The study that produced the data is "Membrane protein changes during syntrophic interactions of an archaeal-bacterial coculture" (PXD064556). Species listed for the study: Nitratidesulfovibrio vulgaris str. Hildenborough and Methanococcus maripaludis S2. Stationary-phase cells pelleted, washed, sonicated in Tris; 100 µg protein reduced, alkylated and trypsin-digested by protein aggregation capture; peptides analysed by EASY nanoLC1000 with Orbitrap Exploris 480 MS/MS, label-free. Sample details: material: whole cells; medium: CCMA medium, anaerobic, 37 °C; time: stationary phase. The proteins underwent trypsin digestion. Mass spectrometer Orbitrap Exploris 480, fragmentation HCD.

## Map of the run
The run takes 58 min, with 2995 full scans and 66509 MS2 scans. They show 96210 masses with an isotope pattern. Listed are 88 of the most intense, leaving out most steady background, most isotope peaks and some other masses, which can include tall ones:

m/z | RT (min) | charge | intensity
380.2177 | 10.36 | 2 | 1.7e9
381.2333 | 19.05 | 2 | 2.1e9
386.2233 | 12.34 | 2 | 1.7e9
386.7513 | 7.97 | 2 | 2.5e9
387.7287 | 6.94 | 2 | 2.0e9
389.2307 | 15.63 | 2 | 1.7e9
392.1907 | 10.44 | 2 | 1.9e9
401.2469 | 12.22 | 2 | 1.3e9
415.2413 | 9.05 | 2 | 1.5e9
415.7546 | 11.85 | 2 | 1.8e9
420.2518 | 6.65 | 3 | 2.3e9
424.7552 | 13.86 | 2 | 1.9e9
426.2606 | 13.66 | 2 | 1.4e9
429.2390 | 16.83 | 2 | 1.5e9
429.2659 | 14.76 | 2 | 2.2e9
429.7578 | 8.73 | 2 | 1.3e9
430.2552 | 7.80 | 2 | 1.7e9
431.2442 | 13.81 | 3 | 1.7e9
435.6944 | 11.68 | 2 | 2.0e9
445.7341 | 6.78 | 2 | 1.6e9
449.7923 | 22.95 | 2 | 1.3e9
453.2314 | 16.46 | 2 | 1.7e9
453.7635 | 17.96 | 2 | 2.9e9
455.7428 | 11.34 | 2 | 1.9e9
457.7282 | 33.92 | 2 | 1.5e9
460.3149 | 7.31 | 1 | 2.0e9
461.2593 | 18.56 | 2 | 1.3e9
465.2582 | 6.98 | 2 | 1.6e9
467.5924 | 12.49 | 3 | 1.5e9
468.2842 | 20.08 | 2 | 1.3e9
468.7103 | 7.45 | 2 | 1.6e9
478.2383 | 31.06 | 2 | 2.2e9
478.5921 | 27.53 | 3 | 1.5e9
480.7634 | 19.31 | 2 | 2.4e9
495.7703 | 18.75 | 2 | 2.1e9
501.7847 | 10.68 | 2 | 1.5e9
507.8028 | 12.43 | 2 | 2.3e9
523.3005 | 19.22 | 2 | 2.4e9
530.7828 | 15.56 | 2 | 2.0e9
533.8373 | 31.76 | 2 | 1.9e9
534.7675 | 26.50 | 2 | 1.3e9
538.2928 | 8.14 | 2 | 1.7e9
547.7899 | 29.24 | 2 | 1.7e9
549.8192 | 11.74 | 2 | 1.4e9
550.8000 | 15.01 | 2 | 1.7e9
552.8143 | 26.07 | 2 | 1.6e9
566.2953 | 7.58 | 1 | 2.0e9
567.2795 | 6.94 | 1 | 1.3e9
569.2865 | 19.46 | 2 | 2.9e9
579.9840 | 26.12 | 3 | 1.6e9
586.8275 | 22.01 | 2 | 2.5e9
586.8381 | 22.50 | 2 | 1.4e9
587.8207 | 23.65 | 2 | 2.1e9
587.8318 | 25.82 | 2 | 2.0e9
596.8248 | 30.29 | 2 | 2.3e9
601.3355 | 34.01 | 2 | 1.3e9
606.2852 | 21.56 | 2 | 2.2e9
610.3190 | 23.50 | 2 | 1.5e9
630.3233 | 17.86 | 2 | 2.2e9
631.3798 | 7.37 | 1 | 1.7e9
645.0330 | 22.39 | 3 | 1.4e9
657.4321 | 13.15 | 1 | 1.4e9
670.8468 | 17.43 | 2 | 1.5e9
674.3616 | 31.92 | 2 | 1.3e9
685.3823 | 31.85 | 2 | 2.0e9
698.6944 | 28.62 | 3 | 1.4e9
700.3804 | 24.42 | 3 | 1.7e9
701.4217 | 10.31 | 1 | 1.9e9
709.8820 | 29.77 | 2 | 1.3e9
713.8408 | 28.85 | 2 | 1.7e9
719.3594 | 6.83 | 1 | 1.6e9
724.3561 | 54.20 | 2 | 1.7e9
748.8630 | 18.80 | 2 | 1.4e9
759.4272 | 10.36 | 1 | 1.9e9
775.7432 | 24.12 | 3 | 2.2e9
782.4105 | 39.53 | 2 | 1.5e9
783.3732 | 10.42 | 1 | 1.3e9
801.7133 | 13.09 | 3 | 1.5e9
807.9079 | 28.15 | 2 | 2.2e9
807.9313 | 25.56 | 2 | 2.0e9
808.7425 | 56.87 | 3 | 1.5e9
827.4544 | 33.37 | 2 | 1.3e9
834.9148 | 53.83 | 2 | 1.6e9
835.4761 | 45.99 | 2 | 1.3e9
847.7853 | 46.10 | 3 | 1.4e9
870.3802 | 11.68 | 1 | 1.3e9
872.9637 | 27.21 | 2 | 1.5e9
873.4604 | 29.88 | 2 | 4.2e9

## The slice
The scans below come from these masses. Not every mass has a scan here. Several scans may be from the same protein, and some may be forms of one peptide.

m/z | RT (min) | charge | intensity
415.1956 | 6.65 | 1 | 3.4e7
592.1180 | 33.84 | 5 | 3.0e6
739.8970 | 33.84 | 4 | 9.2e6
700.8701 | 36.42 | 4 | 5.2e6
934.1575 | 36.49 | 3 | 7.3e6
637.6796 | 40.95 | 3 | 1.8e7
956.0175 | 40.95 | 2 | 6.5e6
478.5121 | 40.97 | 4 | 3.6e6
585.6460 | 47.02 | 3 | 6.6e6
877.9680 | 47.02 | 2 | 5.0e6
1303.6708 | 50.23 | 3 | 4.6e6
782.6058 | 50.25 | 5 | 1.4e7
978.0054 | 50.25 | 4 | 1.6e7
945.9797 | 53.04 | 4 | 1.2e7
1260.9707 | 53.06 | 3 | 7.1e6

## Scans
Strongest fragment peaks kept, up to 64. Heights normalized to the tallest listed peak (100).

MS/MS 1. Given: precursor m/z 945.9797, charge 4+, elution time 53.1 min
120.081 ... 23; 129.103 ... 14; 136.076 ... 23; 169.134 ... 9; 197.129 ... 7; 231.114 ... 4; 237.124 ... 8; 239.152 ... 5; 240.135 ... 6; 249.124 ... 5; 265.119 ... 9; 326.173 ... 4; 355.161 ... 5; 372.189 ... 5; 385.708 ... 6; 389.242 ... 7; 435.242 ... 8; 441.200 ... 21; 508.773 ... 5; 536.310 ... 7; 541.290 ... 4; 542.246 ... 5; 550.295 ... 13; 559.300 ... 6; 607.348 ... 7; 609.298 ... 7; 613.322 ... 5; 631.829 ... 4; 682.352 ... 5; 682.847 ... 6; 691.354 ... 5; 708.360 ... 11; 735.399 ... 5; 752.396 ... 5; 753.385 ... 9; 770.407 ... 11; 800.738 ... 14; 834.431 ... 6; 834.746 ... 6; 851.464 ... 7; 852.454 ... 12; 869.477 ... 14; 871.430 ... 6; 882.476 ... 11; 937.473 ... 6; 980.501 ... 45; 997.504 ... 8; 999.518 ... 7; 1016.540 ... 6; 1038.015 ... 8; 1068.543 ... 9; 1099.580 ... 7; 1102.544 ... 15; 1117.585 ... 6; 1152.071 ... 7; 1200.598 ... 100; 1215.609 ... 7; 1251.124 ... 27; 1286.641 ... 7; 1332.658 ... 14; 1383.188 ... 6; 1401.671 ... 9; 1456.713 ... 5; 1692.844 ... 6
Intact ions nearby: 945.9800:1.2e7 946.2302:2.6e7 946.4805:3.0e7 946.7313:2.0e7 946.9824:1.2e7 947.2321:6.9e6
Sequence: QKDPSTLVFTYTPVEDPAVYKDAFADFQAFLEK
ID confidence: confident
Other possibilities: none in contention
Source protein: Phosphonate ABC transporter, periplasmic phosphonate-binding protein, putative (DVU_1937, Q72AQ5, Nitratidesulfovibrio vulgaris)
Marked peaks:
imm F	120.081
y1-H2O	129.103
imm Y	136.076
internal-PV-CO	169.134
internal-PV	197.129
internal-FT-H2O	231.114
internal-TY-CO	237.124
b2-H2O	239.152
b2-NH3	240.135
internal-FT	249.124
internal-TY	265.119
internal-PVE	326.173
b3-NH3	355.161
b3	372.189
b7(2+)	385.708
y3	389.242
b8(2+)	435.242
internal-PVED	441.200
b9(2+)	508.773
y4	536.310
b10-H2O(2+)	550.295
b10(2+)	559.300
y5	607.348
b11-H2O(2+)	631.829
b12-H2O(2+)	682.352
b12-NH3(2+)	682.847
b12(2+)	691.354
b7-H2O	752.396
b7-NH3	753.385
b7	770.407
y21(3+)	800.738
b8-H2O	851.464
b8-NH3	852.454
b8	869.477
y7	882.476
y17(2+)	980.501
y8	997.504
b9-NH3	999.518
b9	1016.540
y18(2+)	1038.015
y9	1068.543
b10-H2O	1099.580
y19(2+)	1102.544
b10	1117.585
y20(2+)	1152.071
y21(2+)	1200.598
y10	1215.609
y22(2+)	1251.124
y11	1286.641
y23(2+)	1332.658
y24(2+)	1383.188
y12	1401.671
y25(2+)	1456.713
y14	1692.844

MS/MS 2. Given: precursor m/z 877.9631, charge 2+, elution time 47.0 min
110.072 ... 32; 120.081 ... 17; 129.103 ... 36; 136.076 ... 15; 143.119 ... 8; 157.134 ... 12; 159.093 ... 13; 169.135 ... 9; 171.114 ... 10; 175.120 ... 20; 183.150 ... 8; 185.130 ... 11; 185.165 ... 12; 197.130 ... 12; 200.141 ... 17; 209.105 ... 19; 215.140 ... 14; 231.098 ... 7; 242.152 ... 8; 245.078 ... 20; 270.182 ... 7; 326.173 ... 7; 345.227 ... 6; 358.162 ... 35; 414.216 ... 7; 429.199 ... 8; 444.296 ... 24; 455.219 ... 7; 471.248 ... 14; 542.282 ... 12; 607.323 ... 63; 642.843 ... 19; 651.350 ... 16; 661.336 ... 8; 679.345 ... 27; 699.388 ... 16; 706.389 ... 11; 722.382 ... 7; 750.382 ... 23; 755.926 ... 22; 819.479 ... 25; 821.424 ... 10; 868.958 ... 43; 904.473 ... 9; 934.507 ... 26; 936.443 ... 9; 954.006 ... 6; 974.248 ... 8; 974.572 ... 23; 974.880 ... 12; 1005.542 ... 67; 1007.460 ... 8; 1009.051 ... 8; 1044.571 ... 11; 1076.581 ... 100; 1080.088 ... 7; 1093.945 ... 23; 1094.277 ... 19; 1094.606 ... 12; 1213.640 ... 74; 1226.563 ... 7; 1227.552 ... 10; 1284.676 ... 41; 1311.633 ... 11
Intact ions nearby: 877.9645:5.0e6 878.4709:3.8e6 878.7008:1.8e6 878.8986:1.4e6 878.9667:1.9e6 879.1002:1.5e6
Sequence: EDLLAHAADLFDVVAR
ID confidence: confident
Other possibilities: none in contention
Source protein: Quinone oxidoreductase (qor, Q727V0, Nitratidesulfovibrio vulgaris)
Marked peaks:
imm H	110.072
imm F	120.081
internal-VA-CO	143.119
internal-LA-CO	157.134
internal-VA	171.114
y1	175.120
internal-LA	185.130
internal-AH	209.105
b2	245.078
internal-VVA	270.182
y3	345.227
b3	358.162
y4	444.296
b4	471.248
b5	542.282
y11(2+)	607.323
y12(2+)	642.843
a6	651.350
b6-H2O	661.336
b6	679.345
y13(2+)	699.388
y6	706.389
b7	750.382
y14(2+)	755.926
y7	819.479
b8	821.424
p-H2O(2+)	868.958
y8	934.507
b9	936.443
y9	1005.542
y10	1076.581
y11	1213.640
y12	1284.676
b12	1311.633

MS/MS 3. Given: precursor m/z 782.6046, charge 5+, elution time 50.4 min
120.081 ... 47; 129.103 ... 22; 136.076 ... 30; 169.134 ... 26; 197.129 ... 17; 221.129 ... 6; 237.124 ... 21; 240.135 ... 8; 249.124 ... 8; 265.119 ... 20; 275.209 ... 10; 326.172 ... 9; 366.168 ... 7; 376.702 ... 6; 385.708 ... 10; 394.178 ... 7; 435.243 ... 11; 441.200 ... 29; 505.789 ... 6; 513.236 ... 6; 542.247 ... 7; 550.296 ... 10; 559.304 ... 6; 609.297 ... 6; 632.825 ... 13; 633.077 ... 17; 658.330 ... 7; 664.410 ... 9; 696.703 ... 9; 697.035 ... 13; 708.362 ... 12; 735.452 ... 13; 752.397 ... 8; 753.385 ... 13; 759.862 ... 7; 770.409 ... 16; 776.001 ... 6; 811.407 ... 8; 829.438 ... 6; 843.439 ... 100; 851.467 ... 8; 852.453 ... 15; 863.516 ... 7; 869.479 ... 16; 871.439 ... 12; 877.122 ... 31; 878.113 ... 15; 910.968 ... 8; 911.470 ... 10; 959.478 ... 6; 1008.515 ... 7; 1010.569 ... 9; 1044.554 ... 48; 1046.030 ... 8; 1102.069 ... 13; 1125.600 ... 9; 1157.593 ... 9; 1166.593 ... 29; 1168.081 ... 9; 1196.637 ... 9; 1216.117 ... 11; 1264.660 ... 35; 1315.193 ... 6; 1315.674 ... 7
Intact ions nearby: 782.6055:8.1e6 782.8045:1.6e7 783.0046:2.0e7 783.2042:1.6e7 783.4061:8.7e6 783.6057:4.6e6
Against scan 1, this peptide measures about 128.10 Da heavier. Shared peaks include scan 1's b7, b7(2+), b8, b8(2+) and b10(2+). Shifted by that mass: scan 1's y4 to 664.410 (y5 here), y5 to 735.452 (y6 here), y7 to 1010.569 (y8 here), y8 to 1125.600 (y9 here), y9 to 1196.637 (y10 here).
Sequence: QKDPSTLVFTYTPVEDPAVYKDAFADFQAFLEKK
ID confidence: confident
Other possibilities: none in contention
Source protein: Phosphonate ABC transporter, periplasmic phosphonate-binding protein, putative (DVU_1937, Q72AQ5, Nitratidesulfovibrio vulgaris)
Marked peaks:
imm F	120.081
y1-H2O	129.103
imm Y	136.076
internal-PV-CO	169.134
internal-PV	197.129
internal-FT-CO	221.129
internal-TY-CO	237.124
b2-NH3	240.135
internal-FT	249.124
internal-TY	265.119
y2	275.209
internal-PVE	326.172
internal-TYT	366.168
b7-H2O(2+)	376.702
b7(2+)	385.708
b8(2+)	435.243
internal-PVED	441.200
y8(2+)	505.789
internal-FTYT	513.236
b10-H2O(2+)	550.296
b10(2+)	559.304
y5	664.410
y18(3+)	696.703
y18(3+)+i	697.035
y6	735.452
b7-H2O	752.397
b7-NH3	753.385
b7	770.409
y14(2+)	829.438
y22(3+)	843.439
b8-H2O	851.467
b8-NH3	852.453
y7	863.516
b8	869.479
y23(3+)	877.122
y15(2+)	910.968
b16(2+)	911.470
y8	1010.569
y18(2+)	1044.554
y19(2+)	1102.069
y9	1125.600
y20-H2O(2+)	1157.593
y20(2+)	1166.593
y10	1196.637
y21(2+)	1216.117
y22(2+)	1264.660
y23(2+)	1315.193

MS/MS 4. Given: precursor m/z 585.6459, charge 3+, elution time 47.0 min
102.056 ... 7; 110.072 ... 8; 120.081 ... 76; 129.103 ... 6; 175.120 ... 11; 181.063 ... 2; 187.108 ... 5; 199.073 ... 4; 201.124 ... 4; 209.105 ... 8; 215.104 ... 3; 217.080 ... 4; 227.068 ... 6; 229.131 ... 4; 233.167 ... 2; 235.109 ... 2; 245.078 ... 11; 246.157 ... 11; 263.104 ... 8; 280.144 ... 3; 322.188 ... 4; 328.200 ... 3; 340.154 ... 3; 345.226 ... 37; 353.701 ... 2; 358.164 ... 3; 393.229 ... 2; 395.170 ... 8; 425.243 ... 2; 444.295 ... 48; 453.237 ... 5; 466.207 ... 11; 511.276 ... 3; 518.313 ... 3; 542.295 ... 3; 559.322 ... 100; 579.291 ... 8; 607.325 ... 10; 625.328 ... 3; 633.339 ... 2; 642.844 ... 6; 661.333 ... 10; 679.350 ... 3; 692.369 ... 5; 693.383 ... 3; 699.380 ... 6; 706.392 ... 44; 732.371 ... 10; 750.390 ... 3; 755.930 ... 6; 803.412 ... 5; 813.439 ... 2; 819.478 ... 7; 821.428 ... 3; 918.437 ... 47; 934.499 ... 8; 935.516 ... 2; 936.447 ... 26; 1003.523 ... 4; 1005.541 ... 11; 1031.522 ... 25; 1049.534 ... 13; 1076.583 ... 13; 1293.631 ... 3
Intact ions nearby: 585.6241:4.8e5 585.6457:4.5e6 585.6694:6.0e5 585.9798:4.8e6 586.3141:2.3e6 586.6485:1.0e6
The same neutral mass as scan 2, in a different charge state and at about the same time. Shared peaks include that scan's y7, y8, y9, y10, y11(2+), y12(2+), y13(2+) and y14(2+).
Sequence: EDLLAHAADLFDVVAR
ID confidence: confident
Other possibilities: none in contention
Source protein: Quinone oxidoreductase (qor, Q727V0, Nitratidesulfovibrio vulgaris)
Marked peaks:
a1	102.056
imm H	110.072
imm F	120.081
y1	175.120
internal-DV-CO	187.108
internal-AH	209.105
internal-DV	215.104
a2	217.080
b2-H2O	227.068
y2-NH3	229.131
internal-FD-CO	235.109
b2	245.078
y2	246.157
internal-FD	263.104
internal-AHA	280.144
internal-LAH	322.188
y3-NH3	328.200
b3-H2O	340.154
y3	345.226
y6(2+)	353.701
b3	358.164
internal-LAHA	393.229
internal-HAAD	395.170
y4	444.295
b4-H2O	453.237
y5-NH3	542.295
y5	559.322
y11(2+)	607.325
y12(2+)	642.844
b6-H2O	661.333
b6	679.350
y13(2+)	699.380
y6	706.392
b7-H2O	732.371
b7	750.390
y14(2+)	755.930
b8-H2O	803.412
y15(2+)	813.439
y7	819.478
b8	821.428
b9-H2O	918.437
y8	934.499
b9	936.447
y9	1005.541
b10-H2O	1031.522
b10	1049.534
y10	1076.583
b12-H2O	1293.631

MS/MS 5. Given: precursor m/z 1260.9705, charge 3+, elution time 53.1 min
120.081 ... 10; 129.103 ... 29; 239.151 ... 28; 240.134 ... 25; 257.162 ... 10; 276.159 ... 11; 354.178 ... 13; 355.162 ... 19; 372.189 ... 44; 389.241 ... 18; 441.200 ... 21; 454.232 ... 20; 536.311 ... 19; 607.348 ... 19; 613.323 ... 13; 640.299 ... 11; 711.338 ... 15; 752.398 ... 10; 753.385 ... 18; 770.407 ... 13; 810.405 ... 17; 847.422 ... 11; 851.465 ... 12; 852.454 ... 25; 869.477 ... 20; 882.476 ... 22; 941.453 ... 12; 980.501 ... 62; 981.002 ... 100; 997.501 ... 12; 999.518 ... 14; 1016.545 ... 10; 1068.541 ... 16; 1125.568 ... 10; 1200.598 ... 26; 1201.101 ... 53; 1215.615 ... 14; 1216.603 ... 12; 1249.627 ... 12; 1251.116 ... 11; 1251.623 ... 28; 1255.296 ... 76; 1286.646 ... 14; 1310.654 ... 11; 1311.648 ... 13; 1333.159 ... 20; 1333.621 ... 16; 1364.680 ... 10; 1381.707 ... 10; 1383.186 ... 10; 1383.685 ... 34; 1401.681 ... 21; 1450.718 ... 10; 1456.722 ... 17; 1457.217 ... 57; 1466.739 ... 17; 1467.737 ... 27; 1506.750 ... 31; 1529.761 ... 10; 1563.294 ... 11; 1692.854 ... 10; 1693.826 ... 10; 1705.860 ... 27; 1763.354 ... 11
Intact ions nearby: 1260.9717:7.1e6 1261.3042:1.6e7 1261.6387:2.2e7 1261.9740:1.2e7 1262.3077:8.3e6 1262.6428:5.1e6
Same neutral mass as scan 1, at another charge and at about the same time. Recurring here: scan 1's y10, y11, y12, y17(2+), y21(2+), y22(2+), y24(2+) and y25(2+).
Sequence: QKDPSTLVFTYTPVEDPAVYKDAFADFQAFLEK
ID confidence: confident
Other possibilities: none in contention
Source protein: Phosphonate ABC transporter, periplasmic phosphonate-binding protein, putative (DVU_1937, Q72AQ5, Nitratidesulfovibrio vulgaris)
Marked peaks:
imm F	120.081
y1-H2O	129.103
b2-H2O	239.151
b2-NH3	240.134
b2	257.162
y2	276.159
b3-H2O	354.178
b3-NH3	355.162
b3	372.189
y3	389.241
internal-PVED	441.200
y4	536.311
y5	607.348
b6-NH3	640.299
b7-H2O	752.398
b7-NH3	753.385
b7	770.407
b8-H2O	851.465
b8-NH3	852.454
b8	869.477
y7	882.476
y17(2+)	980.501
y17(2+)+i	981.002
y8	997.501
b9-NH3	999.518
b9	1016.545
y9	1068.541
y21(2+)	1200.598
y21(2+)+i	1201.101
y10	1215.615
y22(2+)	1251.116
y22(2+)+i	1251.623
p-NH3(3+)	1255.296
y11	1286.646
b12-NH3	1364.680
b12	1381.707
y24(2+)	1383.186
y12	1401.681
y25(2+)	1456.722
y13	1529.761
Probable second peptide in the scan: AAYEYLVMLGVNAGQLEMISYGK, charge 2, m/z 1260.64; its peaks: y4 454.232, b6 711.338, b7 810.405, b8 941.453, y10 1125.568, y12 1310.654, y14 1466.739

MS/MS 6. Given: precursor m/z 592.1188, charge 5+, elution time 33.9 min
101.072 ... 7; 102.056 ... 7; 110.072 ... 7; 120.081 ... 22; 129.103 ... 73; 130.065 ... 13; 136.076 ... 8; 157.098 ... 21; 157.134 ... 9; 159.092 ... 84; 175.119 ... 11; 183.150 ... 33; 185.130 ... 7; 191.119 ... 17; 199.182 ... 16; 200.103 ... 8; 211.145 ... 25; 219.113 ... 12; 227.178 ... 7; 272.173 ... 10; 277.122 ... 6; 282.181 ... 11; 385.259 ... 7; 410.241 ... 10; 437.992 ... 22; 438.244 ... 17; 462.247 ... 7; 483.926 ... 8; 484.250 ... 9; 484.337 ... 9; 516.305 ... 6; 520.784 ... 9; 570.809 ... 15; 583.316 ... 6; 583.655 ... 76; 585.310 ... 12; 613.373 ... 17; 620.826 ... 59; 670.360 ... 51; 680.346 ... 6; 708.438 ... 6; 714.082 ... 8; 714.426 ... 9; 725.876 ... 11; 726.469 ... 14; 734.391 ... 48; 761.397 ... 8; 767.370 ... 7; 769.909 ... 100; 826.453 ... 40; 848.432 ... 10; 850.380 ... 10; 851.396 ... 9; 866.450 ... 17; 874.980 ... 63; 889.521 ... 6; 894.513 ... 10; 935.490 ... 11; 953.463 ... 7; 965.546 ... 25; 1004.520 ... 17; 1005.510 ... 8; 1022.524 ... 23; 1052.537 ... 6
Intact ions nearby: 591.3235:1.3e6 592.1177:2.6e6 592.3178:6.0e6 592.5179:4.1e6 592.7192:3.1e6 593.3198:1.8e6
Sequence: GVVSVHIDQSWPLAQVAEAHTALESRR
ID confidence: fairly confident
Other possibilities: none in contention
Source protein: Quinone oxidoreductase (qor, Q727V0, Nitratidesulfovibrio vulgaris)
Marked peaks:
imm Q	101.072
imm E	102.056
imm H	110.072
a2	129.103
b2	157.098
internal-LA-CO	157.134
imm W	159.092
y1	175.119
internal-PL-CO	183.150
internal-LA	185.130
internal-AQ	200.103
internal-PL	211.145
internal-PLA	282.181
internal-PLAQ	410.241
y9(2+)	520.784
y16(3+)	583.655
y10(2+)	585.310
y11(2+)	620.826
y12(2+)	670.360
y13-NH3(2+)	725.876
y13(2+)	734.391
y14-NH3(2+)	761.397
y14(2+)	769.909
y15(2+)	826.453
y16(2+)	874.980
b9	935.490
b10-H2O	1004.520
b10-NH3	1005.510
b10	1022.524

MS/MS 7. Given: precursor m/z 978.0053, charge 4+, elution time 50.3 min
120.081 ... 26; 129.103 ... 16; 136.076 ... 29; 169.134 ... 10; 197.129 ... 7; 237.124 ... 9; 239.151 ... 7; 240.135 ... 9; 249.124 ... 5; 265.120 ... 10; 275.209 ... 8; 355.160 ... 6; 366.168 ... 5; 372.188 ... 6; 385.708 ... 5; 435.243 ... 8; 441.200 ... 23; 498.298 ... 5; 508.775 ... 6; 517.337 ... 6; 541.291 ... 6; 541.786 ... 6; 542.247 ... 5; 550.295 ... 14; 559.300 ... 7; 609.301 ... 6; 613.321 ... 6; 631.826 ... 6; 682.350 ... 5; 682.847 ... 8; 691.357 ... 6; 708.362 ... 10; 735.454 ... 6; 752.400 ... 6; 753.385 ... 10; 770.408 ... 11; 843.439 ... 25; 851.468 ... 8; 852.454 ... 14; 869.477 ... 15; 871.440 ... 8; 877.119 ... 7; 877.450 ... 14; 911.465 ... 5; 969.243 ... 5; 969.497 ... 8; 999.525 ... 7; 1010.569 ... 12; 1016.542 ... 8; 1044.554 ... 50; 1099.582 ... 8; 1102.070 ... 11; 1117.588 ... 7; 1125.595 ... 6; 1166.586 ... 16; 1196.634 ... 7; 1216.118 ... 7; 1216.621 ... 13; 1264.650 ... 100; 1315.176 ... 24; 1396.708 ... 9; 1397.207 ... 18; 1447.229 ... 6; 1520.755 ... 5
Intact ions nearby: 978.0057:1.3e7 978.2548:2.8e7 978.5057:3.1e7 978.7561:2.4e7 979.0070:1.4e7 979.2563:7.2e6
Same neutral mass as scan 3, at another charge and at about the same time. Recurring here: scan 3's y18(2+), y19(2+), y20(2+), y21(2+), y22(2+), y22(3+), y23(2+) and y23(3+).
Sequence: QKDPSTLVFTYTPVEDPAVYKDAFADFQAFLEKK
ID confidence: confident
Other possibilities: none in contention
Source protein: Phosphonate ABC transporter, periplasmic phosphonate-binding protein, putative (DVU_1937, Q72AQ5, Nitratidesulfovibrio vulgaris)
Marked peaks:
imm F	120.081
y1-H2O	129.103
imm Y	136.076
internal-PV-CO	169.134
internal-PV	197.129
internal-TY-CO	237.124
b2-H2O	239.151
b2-NH3	240.135
internal-FT	249.124
internal-TY	265.120
y2	275.209
b3-NH3	355.160
internal-TYT	366.168
b3	372.188
b7(2+)	385.708
b8(2+)	435.243
internal-PVED	441.200
internal-PSTLV	498.298
b9(2+)	508.775
y4	517.337
b10-H2O(2+)	550.295
b10(2+)	559.300
b11-H2O(2+)	631.826
b12-H2O(2+)	682.350
b12-NH3(2+)	682.847
b12(2+)	691.357
y6	735.454
b7-H2O	752.400
b7-NH3	753.385
b7	770.408
y22(3+)	843.439
b8-H2O	851.468
b8-NH3	852.454
b8	869.477
y23(3+)	877.119
y23(3+)+i	877.450
b16(2+)	911.465
b9-NH3	999.525
y8	1010.569
b9	1016.542
y18(2+)	1044.554
b10-H2O	1099.582
y19(2+)	1102.070
b10	1117.588
y9	1125.595
y20(2+)	1166.586
y10	1196.634
y21(2+)	1216.118
y21(2+)+i	1216.621
y22(2+)	1264.650
y23(2+)	1315.176
y24(2+)	1396.708
y24(2+)+i	1397.207
y25(2+)	1447.229
y26(2+)	1520.755

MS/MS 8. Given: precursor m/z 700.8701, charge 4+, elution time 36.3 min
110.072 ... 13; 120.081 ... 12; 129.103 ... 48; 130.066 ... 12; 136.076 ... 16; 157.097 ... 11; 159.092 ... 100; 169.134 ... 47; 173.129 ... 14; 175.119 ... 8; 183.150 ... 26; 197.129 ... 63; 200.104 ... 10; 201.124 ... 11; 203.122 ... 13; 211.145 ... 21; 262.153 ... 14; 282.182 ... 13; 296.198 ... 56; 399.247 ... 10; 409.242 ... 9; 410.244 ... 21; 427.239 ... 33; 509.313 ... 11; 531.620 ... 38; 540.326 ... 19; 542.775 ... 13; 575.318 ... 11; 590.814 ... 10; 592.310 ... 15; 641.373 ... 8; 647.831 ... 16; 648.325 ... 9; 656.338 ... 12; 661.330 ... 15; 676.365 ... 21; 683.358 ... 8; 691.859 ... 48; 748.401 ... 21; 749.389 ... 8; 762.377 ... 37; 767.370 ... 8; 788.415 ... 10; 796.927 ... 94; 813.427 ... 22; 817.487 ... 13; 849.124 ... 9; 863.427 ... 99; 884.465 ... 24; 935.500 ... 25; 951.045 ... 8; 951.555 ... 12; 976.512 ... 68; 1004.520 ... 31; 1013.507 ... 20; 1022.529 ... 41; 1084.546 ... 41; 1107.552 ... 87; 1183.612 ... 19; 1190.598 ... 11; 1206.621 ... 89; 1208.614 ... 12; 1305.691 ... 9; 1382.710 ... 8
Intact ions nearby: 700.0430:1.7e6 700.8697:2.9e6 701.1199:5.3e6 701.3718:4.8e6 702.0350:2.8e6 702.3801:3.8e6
Relative to scan 6, the neutral mass is about 156.11 Da lighter. The peaks in common include that scan's b2, b9, b10 and y1. Moved by the same mass, divided by the ion's charge: that scan's y11(2+) to 542.775 (y10(2+) here), y12(2+) to 592.310 (y11(2+) here), y13(2+) to 656.338 (y12(2+) here), y14(2+) to 691.859 (y13(2+) here), y15(2+) to 748.401 (y14(2+) here).
Sequence: GVVSVHIDQSWPLAQVAEAHTALESR
ID confidence: confident
Other possibilities: none in contention
Source protein: Quinone oxidoreductase (qor, Q727V0, Nitratidesulfovibrio vulgaris)
Marked peaks:
imm H	110.072
a2	129.103
b2	157.097
imm W	159.092
y1	175.119
internal-PL-CO	183.150
internal-AQ	200.104
internal-PL	211.145
y2	262.153
internal-PLA	282.182
internal-PLAQ	410.244
internal-PLAQV	509.313
y15(3+)	531.620
y10(2+)	542.775
y5	575.318
y11(2+)	592.310
y12-NH3(2+)	647.831
y12(2+)	656.338
y6	676.365
y13(2+)	691.859
y14(2+)	748.401
y15-NH3(2+)	788.415
y15(2+)	796.927
y7	813.427
y8	884.465
b9	935.500
b10-H2O	1004.520
y9	1013.507
b10	1022.529
y10	1084.546
y11	1183.612
b11-H2O	1190.598
b11	1208.614
y13	1382.710

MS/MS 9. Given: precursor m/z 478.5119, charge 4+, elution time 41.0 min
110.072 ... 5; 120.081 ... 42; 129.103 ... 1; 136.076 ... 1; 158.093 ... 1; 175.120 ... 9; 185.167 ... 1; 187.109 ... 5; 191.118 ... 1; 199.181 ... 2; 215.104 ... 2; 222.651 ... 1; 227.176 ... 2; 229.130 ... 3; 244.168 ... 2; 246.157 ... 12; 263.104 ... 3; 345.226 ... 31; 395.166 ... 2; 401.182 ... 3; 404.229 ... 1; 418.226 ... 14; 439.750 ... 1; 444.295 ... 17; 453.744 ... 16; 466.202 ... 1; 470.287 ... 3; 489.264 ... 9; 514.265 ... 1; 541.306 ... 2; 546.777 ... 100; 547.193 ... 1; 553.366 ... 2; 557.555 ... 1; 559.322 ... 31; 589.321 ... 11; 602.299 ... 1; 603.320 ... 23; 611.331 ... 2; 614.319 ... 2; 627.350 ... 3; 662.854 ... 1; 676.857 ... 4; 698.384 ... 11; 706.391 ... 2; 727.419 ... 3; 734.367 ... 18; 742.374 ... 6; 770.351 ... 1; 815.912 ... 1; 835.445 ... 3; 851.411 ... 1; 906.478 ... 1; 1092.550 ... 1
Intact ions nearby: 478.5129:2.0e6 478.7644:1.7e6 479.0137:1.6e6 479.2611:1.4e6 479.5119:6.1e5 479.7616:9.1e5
Compared with scan 4, the neutral mass is about 156.10 Da heavier. Recurring here: that scan's y1, y2, y3, y4, y5 and y6. Shifted by that mass: that scan's b2 to 401.182 (b3 here), b3 to 514.265 (b4 here), b6 to 835.445 (b7 here), b7 to 906.478 (b8 here), b9 to 1092.550 (b10 here).
Sequence: REDLLAHAADLFDVVAR
ID confidence: confident
Other possibilities: none in contention
Source protein: Quinone oxidoreductase (qor, Q727V0, Nitratidesulfovibrio vulgaris)
Marked peaks:
imm H	110.072
imm F	120.081
y1-NH3	158.093
y1	175.120
internal-DV-CO	187.109
internal-LL-CO	199.181
internal-DV	215.104
y4(2+)	222.651
internal-LL	227.176
y2-NH3	229.130
y2	246.157
internal-FD	263.104
y3	345.226
internal-HAAD	395.166
b3	401.182
b7(2+)	418.226
y4	444.295
b8(2+)	453.744
b9(2+)	489.264
b4	514.265
b10(2+)	546.777
y5	559.322
b11(2+)	603.320
b5	627.350
b12(2+)	676.857
b6	698.384
y6	706.391
b13(2+)	734.367
b7	835.445
b8	906.478
b10	1092.550

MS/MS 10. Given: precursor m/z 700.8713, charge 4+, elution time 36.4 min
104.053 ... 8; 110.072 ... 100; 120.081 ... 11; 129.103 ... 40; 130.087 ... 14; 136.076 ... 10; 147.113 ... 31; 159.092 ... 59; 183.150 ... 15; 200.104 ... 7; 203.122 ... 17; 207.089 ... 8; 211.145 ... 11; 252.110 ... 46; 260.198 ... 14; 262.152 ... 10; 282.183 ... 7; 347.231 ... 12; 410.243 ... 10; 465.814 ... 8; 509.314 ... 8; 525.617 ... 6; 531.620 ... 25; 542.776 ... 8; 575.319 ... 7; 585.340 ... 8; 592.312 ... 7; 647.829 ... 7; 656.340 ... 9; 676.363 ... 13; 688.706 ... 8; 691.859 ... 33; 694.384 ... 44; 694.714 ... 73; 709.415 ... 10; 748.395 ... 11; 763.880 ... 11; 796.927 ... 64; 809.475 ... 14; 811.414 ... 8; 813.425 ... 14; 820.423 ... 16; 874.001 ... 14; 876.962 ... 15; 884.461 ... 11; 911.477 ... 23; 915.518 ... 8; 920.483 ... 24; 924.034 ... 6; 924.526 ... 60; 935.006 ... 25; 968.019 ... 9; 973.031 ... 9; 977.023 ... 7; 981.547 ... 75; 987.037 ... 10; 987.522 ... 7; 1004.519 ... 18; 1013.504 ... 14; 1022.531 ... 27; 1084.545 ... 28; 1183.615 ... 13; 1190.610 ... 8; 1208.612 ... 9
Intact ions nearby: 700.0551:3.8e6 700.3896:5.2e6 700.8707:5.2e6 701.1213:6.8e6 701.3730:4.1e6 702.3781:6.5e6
The same precursor as scan 8 and at about the same time. Recurring here: scan 8's y10(2+), y11, y11(2+), y12(2+), y13(2+), y14(2+), y15(2+) and y15(3+).
Sequence: GVVSVHIDQSWPLAQVAEAHTALESR
ID confidence: confident
Other possibilities: none in contention
Source protein: Quinone oxidoreductase (qor, Q727V0, Nitratidesulfovibrio vulgaris)
Marked peaks:
imm H	110.072
a2	129.103
imm W	159.092
internal-PL-CO	183.150
internal-AQ	200.104
internal-PL	211.145
y2	262.152
internal-PLA	282.183
internal-PLAQ	410.243
internal-PLAQV	509.314
y15(3+)	531.620
y10(2+)	542.776
y5	575.319
y11(2+)	592.312
y12-NH3(2+)	647.829
y12(2+)	656.340
y6	676.363
y13(2+)	691.859
y14(2+)	748.395
y15(2+)	796.927
y7	813.425
y8	884.461
b10-H2O	1004.519
y9	1013.504
b10	1022.531
y10	1084.545
y11	1183.615
b11-H2O	1190.610
b11	1208.612

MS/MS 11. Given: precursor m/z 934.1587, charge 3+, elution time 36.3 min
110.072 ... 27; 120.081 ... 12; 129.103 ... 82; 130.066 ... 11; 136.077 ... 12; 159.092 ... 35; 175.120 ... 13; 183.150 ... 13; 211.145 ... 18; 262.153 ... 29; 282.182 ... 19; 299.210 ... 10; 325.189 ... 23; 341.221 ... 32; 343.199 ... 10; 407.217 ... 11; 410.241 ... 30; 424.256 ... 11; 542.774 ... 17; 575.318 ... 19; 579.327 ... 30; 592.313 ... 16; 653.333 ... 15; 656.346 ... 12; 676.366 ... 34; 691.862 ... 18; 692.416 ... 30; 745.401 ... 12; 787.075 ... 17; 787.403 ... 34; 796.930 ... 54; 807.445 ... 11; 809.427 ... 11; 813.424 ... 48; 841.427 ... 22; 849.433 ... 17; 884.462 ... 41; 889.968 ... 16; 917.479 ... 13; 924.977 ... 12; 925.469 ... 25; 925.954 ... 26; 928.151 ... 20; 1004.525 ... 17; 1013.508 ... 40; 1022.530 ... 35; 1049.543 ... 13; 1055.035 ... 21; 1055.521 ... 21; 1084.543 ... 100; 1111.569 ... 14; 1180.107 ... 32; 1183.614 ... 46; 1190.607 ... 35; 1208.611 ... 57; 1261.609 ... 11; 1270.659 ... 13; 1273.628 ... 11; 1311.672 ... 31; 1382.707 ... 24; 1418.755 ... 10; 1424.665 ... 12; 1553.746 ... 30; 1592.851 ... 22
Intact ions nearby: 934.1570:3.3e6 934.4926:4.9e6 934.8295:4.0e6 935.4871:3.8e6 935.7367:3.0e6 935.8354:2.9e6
Same neutral mass as scan 10, in a different charge state and at about the same time. The peaks in common include scan 10's y9, y10, y10(2+), y11, y11(2+), y12(2+), y13(2+) and y15(2+).
Sequence: GVVSVHIDQSWPLAQVAEAHTALESR
ID confidence: confident
Other possibilities: none in contention
Source protein: Quinone oxidoreductase (qor, Q727V0, Nitratidesulfovibrio vulgaris)
Marked peaks:
imm H	110.072
a2	129.103
imm W	159.092
y1	175.120
internal-PL-CO	183.150
internal-PL	211.145
y2	262.153
internal-PLA	282.182
b4-H2O	325.189
b4	343.199
y7(2+)	407.217
internal-PLAQ	410.241
b5-H2O	424.256
y10(2+)	542.774
y5	575.318
b6	579.327
y11(2+)	592.313
b12(2+)	653.333
y12(2+)	656.346
y6	676.366
y13(2+)	691.862
b7	692.416
b14(2+)	745.401
y15(2+)	796.930
b8	807.445
b15(2+)	809.427
y7	813.424
y8	884.462
y16(2+)	889.968
b9-H2O	917.479
y17-NH3(2+)	924.977
p-H2O(3+)	928.151
b10-H2O	1004.525
y9	1013.508
b10	1022.530
y19(2+)	1055.035
y10	1084.543
y20(2+)	1111.569
y21(2+)	1180.107
y11	1183.614
b11-H2O	1190.607
b11	1208.611
y12	1311.672
y13	1382.707
b13	1418.755
y15	1592.851

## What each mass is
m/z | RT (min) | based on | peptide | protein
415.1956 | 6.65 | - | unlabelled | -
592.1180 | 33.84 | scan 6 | GVVSVHIDQSWPLAQVAEAHTALESRR | qor
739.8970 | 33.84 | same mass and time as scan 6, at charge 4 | GVVSVHIDQSWPLAQVAEAHTALESRR | qor
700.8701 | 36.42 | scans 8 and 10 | GVVSVHIDQSWPLAQVAEAHTALESR | qor
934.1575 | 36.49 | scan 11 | GVVSVHIDQSWPLAQVAEAHTALESR | qor
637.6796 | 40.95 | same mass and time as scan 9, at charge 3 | REDLLAHAADLFDVVAR | qor
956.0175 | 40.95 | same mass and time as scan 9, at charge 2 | REDLLAHAADLFDVVAR | qor
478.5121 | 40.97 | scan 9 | REDLLAHAADLFDVVAR | qor
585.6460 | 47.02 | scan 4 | EDLLAHAADLFDVVAR | qor
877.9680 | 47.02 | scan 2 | EDLLAHAADLFDVVAR | qor
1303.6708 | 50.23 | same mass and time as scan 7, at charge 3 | QKDPSTLVFTYTPVEDPAVYKDAFADFQAFLEKK | Phosphonate ABC transporter, periplasmic phosphonate-binding protein, putative (Q72AQ5)
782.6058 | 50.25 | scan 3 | QKDPSTLVFTYTPVEDPAVYKDAFADFQAFLEKK | Phosphonate ABC transporter, periplasmic phosphonate-binding protein, putative (Q72AQ5)
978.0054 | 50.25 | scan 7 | QKDPSTLVFTYTPVEDPAVYKDAFADFQAFLEKK | Phosphonate ABC transporter, periplasmic phosphonate-binding protein, putative (Q72AQ5)
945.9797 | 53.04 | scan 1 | QKDPSTLVFTYTPVEDPAVYKDAFADFQAFLEK | Phosphonate ABC transporter, periplasmic phosphonate-binding protein, putative (Q72AQ5)
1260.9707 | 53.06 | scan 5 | QKDPSTLVFTYTPVEDPAVYKDAFADFQAFLEK | Phosphonate ABC transporter, periplasmic phosphonate-binding protein, putative (Q72AQ5)

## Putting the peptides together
- Scans 1, 3, 5 and 7: 2 peptides of Phosphonate ABC transporter, periplasmic phosphonate-binding protein, putative (DVU_1937, Q72AQ5, Nitratidesulfovibrio vulgaris). These scans cover residues 54-87 of its 337 residues.
- Scans 2, 4, 6, 8, 9, 10 and 11: 4 peptides of Quinone oxidoreductase (qor, Q727V0, Nitratidesulfovibrio vulgaris). These scans cover residues 273-316 of its 325 residues.